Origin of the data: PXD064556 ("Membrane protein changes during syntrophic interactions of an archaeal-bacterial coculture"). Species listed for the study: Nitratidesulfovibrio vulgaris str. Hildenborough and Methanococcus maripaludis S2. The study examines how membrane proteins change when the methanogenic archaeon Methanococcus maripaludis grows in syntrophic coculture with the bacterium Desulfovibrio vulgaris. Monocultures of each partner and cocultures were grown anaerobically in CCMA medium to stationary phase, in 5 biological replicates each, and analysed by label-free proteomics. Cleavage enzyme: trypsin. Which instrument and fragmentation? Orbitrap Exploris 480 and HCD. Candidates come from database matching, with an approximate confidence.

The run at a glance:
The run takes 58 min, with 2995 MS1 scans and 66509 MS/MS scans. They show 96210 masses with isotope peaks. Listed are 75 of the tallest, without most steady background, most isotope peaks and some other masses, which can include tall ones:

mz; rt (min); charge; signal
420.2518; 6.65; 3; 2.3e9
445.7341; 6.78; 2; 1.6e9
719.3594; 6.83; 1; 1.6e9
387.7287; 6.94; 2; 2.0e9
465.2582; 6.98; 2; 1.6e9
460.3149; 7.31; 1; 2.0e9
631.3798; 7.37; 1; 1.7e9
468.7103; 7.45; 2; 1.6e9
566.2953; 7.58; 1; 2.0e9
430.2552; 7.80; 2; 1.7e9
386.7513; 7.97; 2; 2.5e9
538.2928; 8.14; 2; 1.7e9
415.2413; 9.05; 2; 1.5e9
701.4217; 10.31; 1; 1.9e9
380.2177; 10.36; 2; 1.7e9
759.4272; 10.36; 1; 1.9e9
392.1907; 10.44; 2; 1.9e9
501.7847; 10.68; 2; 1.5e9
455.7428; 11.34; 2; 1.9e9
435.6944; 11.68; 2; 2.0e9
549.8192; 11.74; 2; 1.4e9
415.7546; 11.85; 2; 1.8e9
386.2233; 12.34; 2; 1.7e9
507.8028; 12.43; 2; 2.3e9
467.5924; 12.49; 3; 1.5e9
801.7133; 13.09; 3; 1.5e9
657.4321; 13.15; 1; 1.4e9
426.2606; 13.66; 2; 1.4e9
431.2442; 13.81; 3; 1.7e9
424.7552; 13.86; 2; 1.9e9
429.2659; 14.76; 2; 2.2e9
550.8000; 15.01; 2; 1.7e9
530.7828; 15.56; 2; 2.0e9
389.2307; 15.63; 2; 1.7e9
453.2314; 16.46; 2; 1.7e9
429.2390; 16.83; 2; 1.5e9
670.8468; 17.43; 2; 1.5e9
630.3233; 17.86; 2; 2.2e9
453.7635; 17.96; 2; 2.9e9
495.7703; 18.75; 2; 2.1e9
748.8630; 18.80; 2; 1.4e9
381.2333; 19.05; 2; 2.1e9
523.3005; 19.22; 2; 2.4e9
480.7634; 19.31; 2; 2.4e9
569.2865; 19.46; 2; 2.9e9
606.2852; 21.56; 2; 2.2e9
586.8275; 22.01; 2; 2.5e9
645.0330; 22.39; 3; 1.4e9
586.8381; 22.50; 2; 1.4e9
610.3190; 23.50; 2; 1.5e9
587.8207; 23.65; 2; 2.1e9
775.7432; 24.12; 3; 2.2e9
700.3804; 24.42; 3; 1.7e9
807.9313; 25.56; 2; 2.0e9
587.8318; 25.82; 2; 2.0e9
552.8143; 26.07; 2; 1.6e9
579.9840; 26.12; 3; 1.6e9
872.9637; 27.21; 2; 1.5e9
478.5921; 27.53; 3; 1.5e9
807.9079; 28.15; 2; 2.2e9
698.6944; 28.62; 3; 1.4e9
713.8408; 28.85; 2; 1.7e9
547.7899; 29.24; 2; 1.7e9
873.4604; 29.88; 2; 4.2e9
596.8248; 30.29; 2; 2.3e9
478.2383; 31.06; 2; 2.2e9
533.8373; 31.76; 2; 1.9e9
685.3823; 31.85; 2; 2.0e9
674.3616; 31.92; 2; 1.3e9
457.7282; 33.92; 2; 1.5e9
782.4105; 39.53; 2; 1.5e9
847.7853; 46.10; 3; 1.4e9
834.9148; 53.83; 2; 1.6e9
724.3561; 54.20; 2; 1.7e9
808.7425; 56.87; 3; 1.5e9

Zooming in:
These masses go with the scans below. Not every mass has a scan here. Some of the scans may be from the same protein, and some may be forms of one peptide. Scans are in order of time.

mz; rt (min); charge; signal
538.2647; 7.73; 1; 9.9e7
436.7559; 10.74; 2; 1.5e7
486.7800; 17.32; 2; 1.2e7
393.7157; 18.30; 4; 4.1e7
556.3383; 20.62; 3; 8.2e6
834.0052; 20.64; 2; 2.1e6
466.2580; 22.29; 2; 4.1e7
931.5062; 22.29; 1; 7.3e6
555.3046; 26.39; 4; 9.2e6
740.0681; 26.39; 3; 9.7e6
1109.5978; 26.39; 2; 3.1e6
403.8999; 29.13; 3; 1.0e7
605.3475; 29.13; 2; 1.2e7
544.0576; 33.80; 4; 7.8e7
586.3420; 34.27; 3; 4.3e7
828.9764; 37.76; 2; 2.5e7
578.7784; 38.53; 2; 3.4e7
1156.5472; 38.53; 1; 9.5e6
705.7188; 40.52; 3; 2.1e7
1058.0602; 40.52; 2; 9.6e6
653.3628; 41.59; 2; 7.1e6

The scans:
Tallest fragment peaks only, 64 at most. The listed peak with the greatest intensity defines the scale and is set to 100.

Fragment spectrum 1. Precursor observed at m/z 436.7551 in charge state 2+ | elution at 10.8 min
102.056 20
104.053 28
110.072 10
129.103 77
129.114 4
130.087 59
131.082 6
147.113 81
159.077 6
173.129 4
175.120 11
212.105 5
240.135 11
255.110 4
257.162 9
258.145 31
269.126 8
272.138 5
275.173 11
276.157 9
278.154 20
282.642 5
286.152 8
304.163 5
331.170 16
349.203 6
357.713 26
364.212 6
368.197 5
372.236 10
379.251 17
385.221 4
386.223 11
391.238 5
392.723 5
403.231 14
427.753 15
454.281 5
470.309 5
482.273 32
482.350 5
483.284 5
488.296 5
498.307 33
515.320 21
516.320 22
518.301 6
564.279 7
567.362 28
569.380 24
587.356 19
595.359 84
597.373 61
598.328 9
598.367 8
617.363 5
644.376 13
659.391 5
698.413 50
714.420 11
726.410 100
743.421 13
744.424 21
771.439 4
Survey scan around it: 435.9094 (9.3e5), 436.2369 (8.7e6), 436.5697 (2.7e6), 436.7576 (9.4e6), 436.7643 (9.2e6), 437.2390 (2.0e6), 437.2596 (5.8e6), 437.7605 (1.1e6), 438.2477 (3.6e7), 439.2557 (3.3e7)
Candidate: ERPVLMK [leaning, 75%]; or anything else [doubtful, 25%]
Assignments: 147.113 (y1), 278.154 (y2), 391.238 (y3), 587.356 (y5), 372.236 (y6^2), 286.152 (b2), 482.273 (b4), 595.359 (b5), 726.410 (b6), 129.103 (y1-18), 130.087 (y1-17), 269.126 (b2-17), 102.056 (a1), 454.281 (a4), 567.362 (a5), 427.753 (precursor-18^2), 104.053 (imm M), 129.114 (imm R)

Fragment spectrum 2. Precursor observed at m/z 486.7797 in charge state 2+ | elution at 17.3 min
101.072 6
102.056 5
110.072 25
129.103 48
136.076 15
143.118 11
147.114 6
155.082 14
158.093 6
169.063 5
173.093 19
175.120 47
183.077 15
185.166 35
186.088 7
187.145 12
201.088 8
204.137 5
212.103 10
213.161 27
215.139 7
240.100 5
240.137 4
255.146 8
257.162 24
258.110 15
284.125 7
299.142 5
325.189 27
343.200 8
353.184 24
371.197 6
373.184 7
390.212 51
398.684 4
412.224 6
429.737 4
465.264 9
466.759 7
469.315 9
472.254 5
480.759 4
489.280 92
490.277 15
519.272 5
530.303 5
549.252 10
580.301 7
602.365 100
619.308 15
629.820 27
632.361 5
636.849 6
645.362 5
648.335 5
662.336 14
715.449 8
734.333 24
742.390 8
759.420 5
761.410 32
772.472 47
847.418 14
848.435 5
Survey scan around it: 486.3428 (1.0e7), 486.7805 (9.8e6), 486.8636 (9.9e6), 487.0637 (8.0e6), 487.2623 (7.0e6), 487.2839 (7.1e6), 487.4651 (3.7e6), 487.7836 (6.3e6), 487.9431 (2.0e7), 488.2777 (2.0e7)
Candidate: EAGLLVSQR [confident, 99%]
Assignments: 175.120 (y1), 390.212 (y3), 489.280 (y4), 602.365 (y5), 715.449 (y6), 772.472 (y7), 201.088 (b2), 258.110 (b3), 371.197 (b4), 158.093 (y1-17), 373.184 (y3-17), 472.254 (y4-17), 183.077 (b2-18), 240.100 (b3-18), 353.184 (b4-18), 102.056 (a1), 173.093 (a2), 343.200 (a4), 185.166 (int LV-28), 213.161 (int LV), 101.072 (imm Q)

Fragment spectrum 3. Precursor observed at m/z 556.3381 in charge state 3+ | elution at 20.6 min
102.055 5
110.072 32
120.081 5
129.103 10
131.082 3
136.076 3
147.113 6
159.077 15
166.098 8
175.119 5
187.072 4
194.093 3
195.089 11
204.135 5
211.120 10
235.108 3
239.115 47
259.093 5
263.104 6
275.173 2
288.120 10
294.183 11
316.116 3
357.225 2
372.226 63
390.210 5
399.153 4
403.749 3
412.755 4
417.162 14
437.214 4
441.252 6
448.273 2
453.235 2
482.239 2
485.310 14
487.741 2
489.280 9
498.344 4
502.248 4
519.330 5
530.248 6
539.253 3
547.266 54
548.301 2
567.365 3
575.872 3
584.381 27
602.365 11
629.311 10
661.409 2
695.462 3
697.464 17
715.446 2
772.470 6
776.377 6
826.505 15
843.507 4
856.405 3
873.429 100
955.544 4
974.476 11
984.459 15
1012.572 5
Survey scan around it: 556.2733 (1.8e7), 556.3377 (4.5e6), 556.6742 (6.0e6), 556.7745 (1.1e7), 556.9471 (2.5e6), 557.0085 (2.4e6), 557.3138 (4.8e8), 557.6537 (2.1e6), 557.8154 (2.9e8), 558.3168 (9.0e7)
Relative to scan 2, this peptide measures about 694.45 Da heavier. The peaks in common include scan 2's y1, y3, y4, y5, y6 and y7.
Candidate: LSRPLKEAGLLVSQR [fairly confident, 90%]
Assignments: 175.119 (y1), 390.210 (y3), 489.280 (y4), 602.365 (y5), 715.446 (y6), 772.470 (y7), 843.507 (y8), 357.225 (b3), 567.365 (b5), 695.462 (b6), 412.755 (b7^2), 448.273 (b8^2), 403.749 (b7-18^2), 102.055 (imm E)
Probable second peptide in the scan: TGEEIVIPAGK, charge 2, m/z 557.31; its peaks: 147.113 (y1), 159.077 (b2), 204.135 (y2), 275.173 (y3), 288.120 (b3), 372.226 (y4), 417.162 (b4), 485.310 (y5), 530.248 (b5), 584.381 (y6), 697.464 (y7), 826.505 (y8), 955.544 (y9), 1012.572 (y10)

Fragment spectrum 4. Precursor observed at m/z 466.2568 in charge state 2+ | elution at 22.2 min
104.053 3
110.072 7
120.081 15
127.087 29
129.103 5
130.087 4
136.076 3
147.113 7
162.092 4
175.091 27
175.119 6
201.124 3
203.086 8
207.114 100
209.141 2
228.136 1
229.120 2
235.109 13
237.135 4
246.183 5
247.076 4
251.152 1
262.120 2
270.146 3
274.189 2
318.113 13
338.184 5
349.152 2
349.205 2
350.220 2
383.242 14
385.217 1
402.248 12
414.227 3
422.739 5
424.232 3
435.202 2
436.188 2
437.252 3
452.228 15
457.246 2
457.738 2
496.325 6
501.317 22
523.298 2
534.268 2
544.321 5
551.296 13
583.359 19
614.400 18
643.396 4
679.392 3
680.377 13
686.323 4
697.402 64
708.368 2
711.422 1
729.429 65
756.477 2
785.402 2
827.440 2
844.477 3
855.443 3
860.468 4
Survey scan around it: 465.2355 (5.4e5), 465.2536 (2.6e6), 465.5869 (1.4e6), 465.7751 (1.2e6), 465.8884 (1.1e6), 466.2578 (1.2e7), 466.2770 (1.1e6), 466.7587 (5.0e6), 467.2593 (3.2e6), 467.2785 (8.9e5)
Candidate: AMDLVQVR [confident, 99%]
Assignments: 175.119 (y1), 274.189 (y2), 402.248 (y3), 501.317 (y4), 614.400 (y5), 729.429 (y6), 860.468 (y7), 203.086 (b2), 318.113 (b3), 385.217 (y3-17), 711.422 (y6-18), 175.091 (a2), 104.053 (imm M)

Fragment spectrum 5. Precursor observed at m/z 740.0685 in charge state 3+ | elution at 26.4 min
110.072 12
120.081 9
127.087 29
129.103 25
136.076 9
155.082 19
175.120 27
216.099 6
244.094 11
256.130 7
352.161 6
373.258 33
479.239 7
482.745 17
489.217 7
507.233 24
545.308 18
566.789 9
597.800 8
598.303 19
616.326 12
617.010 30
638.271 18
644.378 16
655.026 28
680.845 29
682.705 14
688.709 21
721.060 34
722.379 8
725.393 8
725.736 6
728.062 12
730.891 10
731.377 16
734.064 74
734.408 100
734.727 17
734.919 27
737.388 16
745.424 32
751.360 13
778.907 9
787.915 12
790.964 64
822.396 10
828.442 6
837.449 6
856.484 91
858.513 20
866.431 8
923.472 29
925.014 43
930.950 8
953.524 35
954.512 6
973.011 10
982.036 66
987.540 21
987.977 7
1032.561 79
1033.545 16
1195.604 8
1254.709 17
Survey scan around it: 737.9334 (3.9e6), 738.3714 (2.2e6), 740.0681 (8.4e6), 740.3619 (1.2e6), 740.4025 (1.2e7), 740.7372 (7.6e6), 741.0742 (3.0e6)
Candidate: GPTGGHMLGRPAVEITVGDVVR [confident, 99%]
Assignments: 175.120 (y1), 373.258 (y3), 545.308 (y5), 644.378 (y6), 745.424 (y7), 858.513 (y8), 1254.709 (y12), 790.964 (y15^2), 856.484 (y16^2), 925.014 (y17^2), 953.524 (y18^2), 982.036 (y19^2), 655.026 (y19^3), 1032.561 (y20^2), 688.709 (y20^3), 721.060 (y21^3), 155.082 (b2), 256.130 (b3), 507.233 (b6), 638.271 (b7), 751.360 (b8), 482.745 (b10^2), 566.789 (b12^2), 616.326 (b13^2), 680.845 (b14^2), 737.388 (b15^2), 787.915 (b16^2), 837.449 (b17^2), 923.472 (b19^2), 973.011 (b20^2), 352.161 (b5-18), 489.217 (b6-18), 778.907 (b16-18^2), 828.442 (b17-18^2), 127.087 (a2), 479.239 (a6), 734.064 (precursor-18^3), 216.099 (int TGG), 110.072 (imm H)

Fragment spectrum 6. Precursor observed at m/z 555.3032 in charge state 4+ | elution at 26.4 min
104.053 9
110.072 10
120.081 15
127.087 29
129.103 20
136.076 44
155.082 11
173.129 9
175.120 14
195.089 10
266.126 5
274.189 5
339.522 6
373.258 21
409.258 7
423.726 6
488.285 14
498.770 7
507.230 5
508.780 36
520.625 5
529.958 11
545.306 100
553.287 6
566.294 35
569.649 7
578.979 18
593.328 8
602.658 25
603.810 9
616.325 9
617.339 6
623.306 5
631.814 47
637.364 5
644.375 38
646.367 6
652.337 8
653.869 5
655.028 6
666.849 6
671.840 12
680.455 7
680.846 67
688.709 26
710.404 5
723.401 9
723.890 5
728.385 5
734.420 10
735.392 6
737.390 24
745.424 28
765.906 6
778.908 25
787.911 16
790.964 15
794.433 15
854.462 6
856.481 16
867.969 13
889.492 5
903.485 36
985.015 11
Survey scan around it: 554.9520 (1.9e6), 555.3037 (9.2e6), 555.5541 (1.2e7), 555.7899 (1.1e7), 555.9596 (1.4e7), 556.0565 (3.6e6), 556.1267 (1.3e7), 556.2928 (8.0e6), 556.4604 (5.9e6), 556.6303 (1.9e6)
Same neutral mass as scan 5, in a different charge state and at about the same time. Shared peaks include scan 5's y3, y5, y6, y7, y15^2, y16^2, y19^3 and y20^3.
Candidate: GPTGGHMLGRPAVEITVGDVVR [confident, 99%]
Assignments: 175.120 (y1), 274.189 (y2), 373.258 (y3), 488.285 (y4), 545.306 (y5), 644.375 (y6), 745.424 (y7), 734.420 (y14^2), 790.964 (y15^2), 856.481 (y16^2), 655.028 (y19^3), 688.709 (y20^3), 155.082 (b2), 507.230 (b6), 616.325 (b13^2), 680.846 (b14^2), 737.390 (b15^2), 787.911 (b16^2), 671.840 (b14-18^2), 778.908 (b16-18^2), 127.087 (a2), 195.089 (int GH), 104.053 (imm M), 110.072 (imm H)

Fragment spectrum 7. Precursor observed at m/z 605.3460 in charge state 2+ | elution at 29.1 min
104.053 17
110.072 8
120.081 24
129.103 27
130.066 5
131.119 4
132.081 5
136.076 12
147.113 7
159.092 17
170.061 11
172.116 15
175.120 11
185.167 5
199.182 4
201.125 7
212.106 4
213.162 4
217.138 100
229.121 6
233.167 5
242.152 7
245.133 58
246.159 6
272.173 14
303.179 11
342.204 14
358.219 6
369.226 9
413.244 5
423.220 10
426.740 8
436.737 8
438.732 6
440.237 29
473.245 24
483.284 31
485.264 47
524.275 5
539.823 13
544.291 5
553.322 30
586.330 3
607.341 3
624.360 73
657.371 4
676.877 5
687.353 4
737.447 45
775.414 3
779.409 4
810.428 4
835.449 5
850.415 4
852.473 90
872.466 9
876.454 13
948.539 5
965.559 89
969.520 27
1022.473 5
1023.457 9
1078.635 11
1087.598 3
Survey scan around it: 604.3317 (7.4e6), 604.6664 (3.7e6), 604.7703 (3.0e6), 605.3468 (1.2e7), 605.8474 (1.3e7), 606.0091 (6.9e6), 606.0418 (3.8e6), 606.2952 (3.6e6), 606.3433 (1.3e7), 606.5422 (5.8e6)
Candidate: MLLDIALHQR [confident, 99%]
Assignments: 175.120 (y1), 303.179 (y2), 440.237 (y3), 553.322 (y4), 624.360 (y5), 737.447 (y6), 369.226 (y6^2), 852.473 (y7), 426.740 (y7^2), 965.559 (y8), 483.284 (y8^2), 1078.635 (y9), 539.823 (y9^2), 245.133 (b2), 358.219 (b3), 473.245 (b4), 586.330 (b5), 657.371 (b6), 835.449 (y7-17), 948.539 (y8-17), 217.138 (a2), 201.125 (int LD-28), 229.121 (int LD), 342.204 (int LLD), 413.244 (int LDIA), 104.053 (imm M), 110.072 (imm H)

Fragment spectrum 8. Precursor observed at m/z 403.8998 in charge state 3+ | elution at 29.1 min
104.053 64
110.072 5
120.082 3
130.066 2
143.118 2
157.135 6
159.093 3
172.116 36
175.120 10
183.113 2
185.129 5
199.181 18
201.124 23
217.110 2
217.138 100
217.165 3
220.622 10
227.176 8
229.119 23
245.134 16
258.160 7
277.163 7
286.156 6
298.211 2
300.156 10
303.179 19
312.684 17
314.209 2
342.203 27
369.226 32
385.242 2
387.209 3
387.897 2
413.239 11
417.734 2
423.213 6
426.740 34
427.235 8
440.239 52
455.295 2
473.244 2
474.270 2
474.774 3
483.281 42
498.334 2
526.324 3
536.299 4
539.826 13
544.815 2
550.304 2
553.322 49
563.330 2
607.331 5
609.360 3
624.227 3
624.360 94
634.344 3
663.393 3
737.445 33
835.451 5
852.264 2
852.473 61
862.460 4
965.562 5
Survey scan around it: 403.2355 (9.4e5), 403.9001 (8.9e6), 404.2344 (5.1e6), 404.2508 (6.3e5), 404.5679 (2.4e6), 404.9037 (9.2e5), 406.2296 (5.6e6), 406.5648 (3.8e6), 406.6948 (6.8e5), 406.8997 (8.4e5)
Same neutral mass as scan 7, at another charge and at about the same time. The peaks in common include scan 7's y5, y6, y6^2, y7, y7^2, y8, y8^2 and y9^2.
Candidate: MLLDIALHQR [confident, 99%]
Assignments: 175.120 (y1), 303.179 (y2), 440.239 (y3), 220.622 (y3^2), 553.322 (y4), 277.163 (y4^2), 624.360 (y5), 312.684 (y5^2), 737.445 (y6), 369.226 (y6^2), 852.473 (y7), 426.740 (y7^2), 965.562 (y8), 483.281 (y8^2), 539.826 (y9^2), 245.134 (b2), 473.244 (b4), 286.156 (y2-17), 423.213 (y3-17), 536.299 (y4-17), 607.331 (y5-17), 835.451 (y7-17), 417.734 (y7-18^2), 474.774 (y8-17^2), 217.138 (a2), 157.135 (int IA-28), 185.129 (int IA), 199.181 (int LL-28), 201.124 (int LD-28), 227.176 (int LL), 229.119 (int LD), 298.211 (int IAL), 300.156 (int DIA), 342.203 (int LLD), 413.239 (int LDIA), 104.053 (imm M), 110.072 (imm H)

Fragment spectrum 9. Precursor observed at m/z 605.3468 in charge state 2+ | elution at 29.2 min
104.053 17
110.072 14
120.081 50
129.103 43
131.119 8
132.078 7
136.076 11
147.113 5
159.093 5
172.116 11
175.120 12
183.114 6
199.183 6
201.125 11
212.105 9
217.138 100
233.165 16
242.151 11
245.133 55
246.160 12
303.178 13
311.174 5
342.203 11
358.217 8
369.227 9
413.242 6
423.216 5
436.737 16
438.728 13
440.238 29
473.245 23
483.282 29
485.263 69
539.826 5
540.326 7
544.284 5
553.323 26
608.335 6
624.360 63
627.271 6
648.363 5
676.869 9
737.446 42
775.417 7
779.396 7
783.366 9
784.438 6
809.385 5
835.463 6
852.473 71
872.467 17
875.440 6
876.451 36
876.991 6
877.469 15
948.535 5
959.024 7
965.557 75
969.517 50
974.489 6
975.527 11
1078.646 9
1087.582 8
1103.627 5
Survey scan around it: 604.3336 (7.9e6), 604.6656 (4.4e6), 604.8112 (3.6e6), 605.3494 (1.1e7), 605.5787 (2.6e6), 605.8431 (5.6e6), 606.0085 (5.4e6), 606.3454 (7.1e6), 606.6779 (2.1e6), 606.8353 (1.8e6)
Same neutral mass as scan 8, at another charge and at about the same time. Shared peaks include that scan's y4, y5, y6, y6^2, y7, y8, y8^2 and y9^2.
Candidate: MLLDIALHQR [confident, 99%]
Assignments: 175.120 (y1), 303.178 (y2), 440.238 (y3), 553.323 (y4), 624.360 (y5), 737.446 (y6), 369.227 (y6^2), 852.473 (y7), 965.557 (y8), 483.282 (y8^2), 1078.646 (y9), 539.826 (y9^2), 245.133 (b2), 358.217 (b3), 473.245 (b4), 423.216 (y3-17), 948.535 (y8-17), 217.138 (a2), 342.203 (int LLD), 413.242 (int LDIA), 104.053 (imm M), 110.072 (imm H)

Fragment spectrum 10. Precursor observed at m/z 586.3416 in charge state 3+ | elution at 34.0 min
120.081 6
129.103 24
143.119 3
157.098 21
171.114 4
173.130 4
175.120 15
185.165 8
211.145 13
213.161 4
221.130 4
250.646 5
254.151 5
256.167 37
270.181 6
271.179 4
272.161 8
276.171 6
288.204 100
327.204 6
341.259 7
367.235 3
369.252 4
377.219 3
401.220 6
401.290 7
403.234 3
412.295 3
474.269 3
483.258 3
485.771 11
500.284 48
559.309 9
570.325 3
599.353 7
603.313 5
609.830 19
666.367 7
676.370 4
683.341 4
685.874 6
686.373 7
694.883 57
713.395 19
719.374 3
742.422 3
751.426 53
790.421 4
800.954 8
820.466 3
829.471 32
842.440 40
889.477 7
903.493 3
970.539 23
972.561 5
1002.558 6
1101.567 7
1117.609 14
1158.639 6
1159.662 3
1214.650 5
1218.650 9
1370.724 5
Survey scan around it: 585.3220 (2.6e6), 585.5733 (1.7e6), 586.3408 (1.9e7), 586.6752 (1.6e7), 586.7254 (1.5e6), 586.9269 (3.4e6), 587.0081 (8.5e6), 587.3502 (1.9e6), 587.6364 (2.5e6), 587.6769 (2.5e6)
Candidate: VGVLGLTFKENVPDLR [confident, 99%]
Assignments: 175.120 (y1), 288.204 (y2), 403.234 (y3), 500.284 (y4), 250.646 (y4^2), 599.353 (y5), 713.395 (y6), 842.440 (y7), 970.539 (y8), 485.771 (y8^2), 1117.609 (y9), 559.309 (y9^2), 1218.650 (y10), 609.830 (y10^2), 666.367 (y11^2), 694.883 (y12^2), 751.426 (y13^2), 800.954 (y14^2), 829.471 (y15^2), 157.098 (b2), 256.167 (b3), 369.252 (b4), 271.179 (y2-17), 483.258 (y4-17), 685.874 (y12-18^2), 686.373 (y12-17^2), 742.422 (y13-18^2), 820.466 (y15-18^2), 129.103 (a2), 341.259 (a4), 143.119 (int LG-28), 171.114 (int LG), 185.165 (int VL-28), 213.161 (int VL), 254.151 (int GLT-18), 270.181 (int GVL), 272.161 (int GLT), 276.171 (int FK), 327.204 (int GVLG), 377.219 (int TFK), 120.081 (imm F)

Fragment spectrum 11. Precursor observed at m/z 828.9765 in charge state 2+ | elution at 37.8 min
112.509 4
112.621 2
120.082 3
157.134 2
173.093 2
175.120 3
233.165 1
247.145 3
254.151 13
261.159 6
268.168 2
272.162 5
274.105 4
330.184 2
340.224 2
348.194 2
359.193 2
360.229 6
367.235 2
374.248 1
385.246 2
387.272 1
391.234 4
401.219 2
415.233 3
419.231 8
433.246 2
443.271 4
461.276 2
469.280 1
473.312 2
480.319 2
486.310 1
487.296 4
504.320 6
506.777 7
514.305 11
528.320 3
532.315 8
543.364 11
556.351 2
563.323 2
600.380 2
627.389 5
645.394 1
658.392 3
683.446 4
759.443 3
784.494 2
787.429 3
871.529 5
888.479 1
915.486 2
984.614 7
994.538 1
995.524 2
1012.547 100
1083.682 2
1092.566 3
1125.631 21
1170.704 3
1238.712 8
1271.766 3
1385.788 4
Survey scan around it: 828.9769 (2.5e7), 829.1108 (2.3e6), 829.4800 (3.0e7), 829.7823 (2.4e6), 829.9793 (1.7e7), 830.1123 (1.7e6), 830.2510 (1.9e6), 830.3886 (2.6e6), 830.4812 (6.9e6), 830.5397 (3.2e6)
Candidate: ATVFLLPQEDGVLVR [confident, 99%]
Assignments: 175.120 (y1), 387.272 (y3), 543.364 (y5), 658.392 (y6), 787.429 (y7), 915.486 (y8), 1012.547 (y9), 506.777 (y9^2), 1125.631 (y10), 563.323 (y10^2), 1238.712 (y11), 1385.788 (y12), 173.093 (b2), 272.162 (b3), 419.231 (b4), 532.315 (b5), 645.394 (b6), 994.538 (y9-18), 995.524 (y9-17), 254.151 (b3-18), 401.219 (b4-18), 514.305 (b5-18), 627.389 (b6-18), 391.234 (a4), 504.320 (a5), 233.165 (int FL-28), 247.145 (int VF), 261.159 (int FL), 330.184 (int TVF-18), 348.194 (int TVF), 374.248 (int FLL), 461.276 (int TVFL), 120.082 (imm F)
Probable second peptide in the scan: SEGLTSVLSTPLIVGGK, charge 2, m/z 829.48; its peaks: 274.105 (b3), 360.229 (y4), 473.312 (y5), 683.446 (y7), 784.494 (y8), 871.529 (y9), 984.614 (y10), 1083.682 (y11), 1271.766 (y13)

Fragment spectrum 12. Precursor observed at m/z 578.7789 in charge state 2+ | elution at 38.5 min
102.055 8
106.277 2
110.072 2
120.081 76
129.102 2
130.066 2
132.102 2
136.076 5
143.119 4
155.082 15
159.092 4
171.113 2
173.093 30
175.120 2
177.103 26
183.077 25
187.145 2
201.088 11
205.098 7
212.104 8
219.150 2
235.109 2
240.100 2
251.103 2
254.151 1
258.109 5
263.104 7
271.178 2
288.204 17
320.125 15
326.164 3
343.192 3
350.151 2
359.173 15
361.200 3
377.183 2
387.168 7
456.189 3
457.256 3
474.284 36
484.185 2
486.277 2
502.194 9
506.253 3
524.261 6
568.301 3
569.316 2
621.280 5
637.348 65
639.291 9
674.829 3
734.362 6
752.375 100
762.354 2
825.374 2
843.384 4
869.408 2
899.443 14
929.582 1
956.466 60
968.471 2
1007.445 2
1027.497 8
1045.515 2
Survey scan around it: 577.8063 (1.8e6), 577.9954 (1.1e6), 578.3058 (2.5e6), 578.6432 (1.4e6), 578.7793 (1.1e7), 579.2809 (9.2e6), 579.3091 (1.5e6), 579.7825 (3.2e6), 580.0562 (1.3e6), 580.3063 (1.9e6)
Candidate: EAGFDYWRL [confident, 99%]
Assignments: 132.102 (y1), 288.204 (y2), 474.284 (y3), 637.348 (y4), 752.375 (y5), 899.443 (y6), 956.466 (y7), 1027.497 (y8), 201.088 (b2), 258.109 (b3), 271.178 (y2-17), 457.256 (y3-17), 734.362 (y5-18), 183.077 (b2-18), 240.100 (b3-18), 387.168 (b4-18), 502.194 (b5-18), 1007.445 (b8-18), 102.055 (a1), 173.093 (a2), 177.103 (int GF-28), 205.098 (int GF), 235.109 (int FD-28), 263.104 (int FD), 320.125 (int GFD), 343.192 (int WR), 350.151 (int YW), 506.253 (int YWR), 621.280 (int DYWR), 120.081 (imm F), 136.076 (imm Y), 159.092 (imm W)

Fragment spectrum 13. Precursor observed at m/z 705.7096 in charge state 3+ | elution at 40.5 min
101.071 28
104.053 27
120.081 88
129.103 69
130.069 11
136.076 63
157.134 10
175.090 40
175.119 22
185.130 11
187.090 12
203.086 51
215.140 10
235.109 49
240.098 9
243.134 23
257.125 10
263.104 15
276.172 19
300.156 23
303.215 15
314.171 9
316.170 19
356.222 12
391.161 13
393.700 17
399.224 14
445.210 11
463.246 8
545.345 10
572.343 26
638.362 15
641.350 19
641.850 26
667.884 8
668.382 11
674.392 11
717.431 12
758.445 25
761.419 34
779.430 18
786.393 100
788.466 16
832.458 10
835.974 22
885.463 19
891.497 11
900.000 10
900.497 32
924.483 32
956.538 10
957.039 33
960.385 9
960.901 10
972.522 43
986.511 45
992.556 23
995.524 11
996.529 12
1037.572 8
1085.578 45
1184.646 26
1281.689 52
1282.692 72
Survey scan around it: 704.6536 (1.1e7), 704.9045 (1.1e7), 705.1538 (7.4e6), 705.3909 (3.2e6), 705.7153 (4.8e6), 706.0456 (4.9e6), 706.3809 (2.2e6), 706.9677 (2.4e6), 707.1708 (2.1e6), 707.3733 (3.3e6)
Candidate: DFQQLDALVVTVPHDVYR [fairly confident, 90%]
Assignments: 175.119 (y1), 786.393 (y6), 393.700 (y6^2), 885.463 (y7), 986.511 (y8), 1085.578 (y9), 1184.646 (y10), 263.104 (b2), 391.161 (b3), 235.109 (a2), 300.156 (int LDA), 399.224 (int DALV), 101.071 (imm Q), 120.081 (imm F), 136.076 (imm Y)
Probable second peptide in the scan: MALELFKPFIYSELEKR, charge 3, m/z 705.39; its peaks: 203.086 (b2), 303.215 (y2), 316.170 (b3), 445.210 (b4), 545.345 (y4), 761.419 (y6), 924.483 (y7), 1037.572 (y8), 1281.689 (y10)

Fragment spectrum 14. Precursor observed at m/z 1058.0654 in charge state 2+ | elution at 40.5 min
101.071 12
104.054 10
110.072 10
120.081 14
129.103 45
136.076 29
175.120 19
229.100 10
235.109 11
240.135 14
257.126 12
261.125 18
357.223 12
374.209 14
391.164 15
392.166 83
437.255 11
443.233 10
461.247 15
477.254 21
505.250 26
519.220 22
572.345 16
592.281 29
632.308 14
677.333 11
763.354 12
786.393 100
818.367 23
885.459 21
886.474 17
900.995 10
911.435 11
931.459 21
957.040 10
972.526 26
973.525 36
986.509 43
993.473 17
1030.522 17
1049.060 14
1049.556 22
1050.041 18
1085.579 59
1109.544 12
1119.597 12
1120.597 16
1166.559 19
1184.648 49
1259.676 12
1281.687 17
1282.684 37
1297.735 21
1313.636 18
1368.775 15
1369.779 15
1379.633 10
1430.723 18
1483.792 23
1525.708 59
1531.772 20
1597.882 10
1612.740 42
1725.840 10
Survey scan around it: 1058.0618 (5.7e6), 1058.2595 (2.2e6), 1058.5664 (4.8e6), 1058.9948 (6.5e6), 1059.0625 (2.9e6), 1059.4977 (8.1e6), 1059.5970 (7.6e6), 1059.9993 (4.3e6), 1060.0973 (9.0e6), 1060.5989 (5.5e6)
The same neutral mass as scan 13, at another charge and at about the same time. Recurring here: that scan's b3, y1, y6, y7, y8, y9 and y10.
Candidate: DFQQLDALVVTVPHDVYR [fairly confident, 90%]
Assignments: 175.120 (y1), 437.255 (y3), 786.393 (y6), 885.459 (y7), 986.509 (y8), 1085.579 (y9), 1184.648 (y10), 1297.735 (y11), 1368.775 (y12), 1483.792 (y13), 391.164 (b3), 519.220 (b4), 632.308 (b5), 818.367 (b7), 931.459 (b8), 1030.522 (b9), 235.109 (a2), 1049.060 (precursor-18^2), 101.071 (imm Q), 110.072 (imm H), 120.081 (imm F), 136.076 (imm Y), 1049.556 (precursor-18^2 M+1), 1369.779 (y12 M+1)

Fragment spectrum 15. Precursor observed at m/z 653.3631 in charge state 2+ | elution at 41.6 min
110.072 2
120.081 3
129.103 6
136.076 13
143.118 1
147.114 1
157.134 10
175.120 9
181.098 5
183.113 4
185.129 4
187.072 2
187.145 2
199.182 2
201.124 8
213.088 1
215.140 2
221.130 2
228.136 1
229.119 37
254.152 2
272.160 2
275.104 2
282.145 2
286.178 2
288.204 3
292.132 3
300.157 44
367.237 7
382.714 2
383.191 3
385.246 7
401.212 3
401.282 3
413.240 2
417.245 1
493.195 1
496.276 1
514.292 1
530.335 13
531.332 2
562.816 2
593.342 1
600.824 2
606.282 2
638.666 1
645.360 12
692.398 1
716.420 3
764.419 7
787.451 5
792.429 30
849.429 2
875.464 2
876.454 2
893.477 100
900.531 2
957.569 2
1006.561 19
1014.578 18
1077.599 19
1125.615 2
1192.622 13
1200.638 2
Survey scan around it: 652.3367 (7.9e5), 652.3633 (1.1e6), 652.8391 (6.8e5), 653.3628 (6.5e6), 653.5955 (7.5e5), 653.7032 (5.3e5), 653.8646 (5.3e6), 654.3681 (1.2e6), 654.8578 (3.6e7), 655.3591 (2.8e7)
Candidate: LDAITFDELLR [confident, 99%]
Assignments: 175.120 (y1), 288.204 (y2), 530.335 (y4), 645.360 (y5), 792.429 (y6), 893.477 (y7), 1006.561 (y8), 1077.599 (y9), 1192.622 (y10), 229.119 (b2), 300.157 (b3), 413.240 (b4), 514.292 (b5), 875.464 (y7-18), 876.454 (y7-17), 282.145 (b3-18), 496.276 (b5-18), 201.124 (a2), 272.160 (a3), 385.246 (a4), 157.134 (int AI-28), 185.129 (int AI), 187.072 (int DA), 187.145 (int IT-28), 215.140 (int IT), 286.178 (int AIT), 493.195 (int TFDE), 120.081 (imm F)

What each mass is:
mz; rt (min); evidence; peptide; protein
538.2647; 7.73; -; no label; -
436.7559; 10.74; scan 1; ERPVLMK (uncertain); Transcriptional regulator, rrf2 protein, putative (Q72FE5), if the peptide is right
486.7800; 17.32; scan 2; EAGLLVSQR; Transcriptional regulator, rrf2 protein, putative (Q72FE5)
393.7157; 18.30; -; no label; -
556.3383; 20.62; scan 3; LSRPLKEAGLLVSQR; Transcriptional regulator, rrf2 protein, putative (Q72FE5)
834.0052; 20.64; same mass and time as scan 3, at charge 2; LSRPLKEAGLLVSQR; Transcriptional regulator, rrf2 protein, putative (Q72FE5)
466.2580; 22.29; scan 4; AMDLVQVR; UDP-glucose/GDP-mannose dehydrogenase family protein (Q725J7)
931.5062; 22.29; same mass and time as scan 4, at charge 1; AMDLVQVR; UDP-glucose/GDP-mannose dehydrogenase family protein (Q725J7)
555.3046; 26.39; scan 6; GPTGGHMLGRPAVEITVGDVVR; Transcriptional regulator, rrf2 protein, putative (Q72FE5)
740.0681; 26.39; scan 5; GPTGGHMLGRPAVEITVGDVVR; Transcriptional regulator, rrf2 protein, putative (Q72FE5)
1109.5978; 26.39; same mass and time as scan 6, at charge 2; GPTGGHMLGRPAVEITVGDVVR; Transcriptional regulator, rrf2 protein, putative (Q72FE5)
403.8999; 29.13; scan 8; MLLDIALHQR; Transcriptional regulator, rrf2 protein, putative (Q72FE5)
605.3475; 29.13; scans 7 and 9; MLLDIALHQR; Transcriptional regulator, rrf2 protein, putative (Q72FE5)
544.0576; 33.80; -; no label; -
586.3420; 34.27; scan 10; VGVLGLTFKENVPDLR; UDP-glucose/GDP-mannose dehydrogenase family protein (Q725J7)
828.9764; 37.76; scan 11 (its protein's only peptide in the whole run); ATVFLLPQEDGVLVR; DUF177 domain-containing protein (Q72CS3) (rests on one peptide)
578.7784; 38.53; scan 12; EAGFDYWRL; UDP-glucose/GDP-mannose dehydrogenase family protein (Q725J7)
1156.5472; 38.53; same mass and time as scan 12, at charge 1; EAGFDYWRL; UDP-glucose/GDP-mannose dehydrogenase family protein (Q725J7)
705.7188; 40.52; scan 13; DFQQLDALVVTVPHDVYR; UDP-glucose/GDP-mannose dehydrogenase family protein (Q725J7)
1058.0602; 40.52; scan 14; DFQQLDALVVTVPHDVYR; UDP-glucose/GDP-mannose dehydrogenase family protein (Q725J7)
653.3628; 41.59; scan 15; LDAITFDELLR; Transcriptional regulator, rrf2 protein, putative (Q72FE5)

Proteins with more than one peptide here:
- Scans 2, 3, 5, 6, 7, 8, 9 and 15: 5 peptides of Transcriptional regulator, rrf2 protein, putative (DVU_0269, Q72FE5, Nitratidesulfovibrio vulgaris). These scans cover residues 13-22, 45-81 and 122-132 of its 165 residues. Scan 1 may belong here too.
- Scans 4, 10, 12, 13 and 14: 4 peptides of UDP-glucose/GDP-mannose dehydrogenase family protein (DVU_3176, Q725J7, Nitratidesulfovibrio vulgaris). These scans cover residues 324-339, 382-407 and 432-440 of its 440 residues.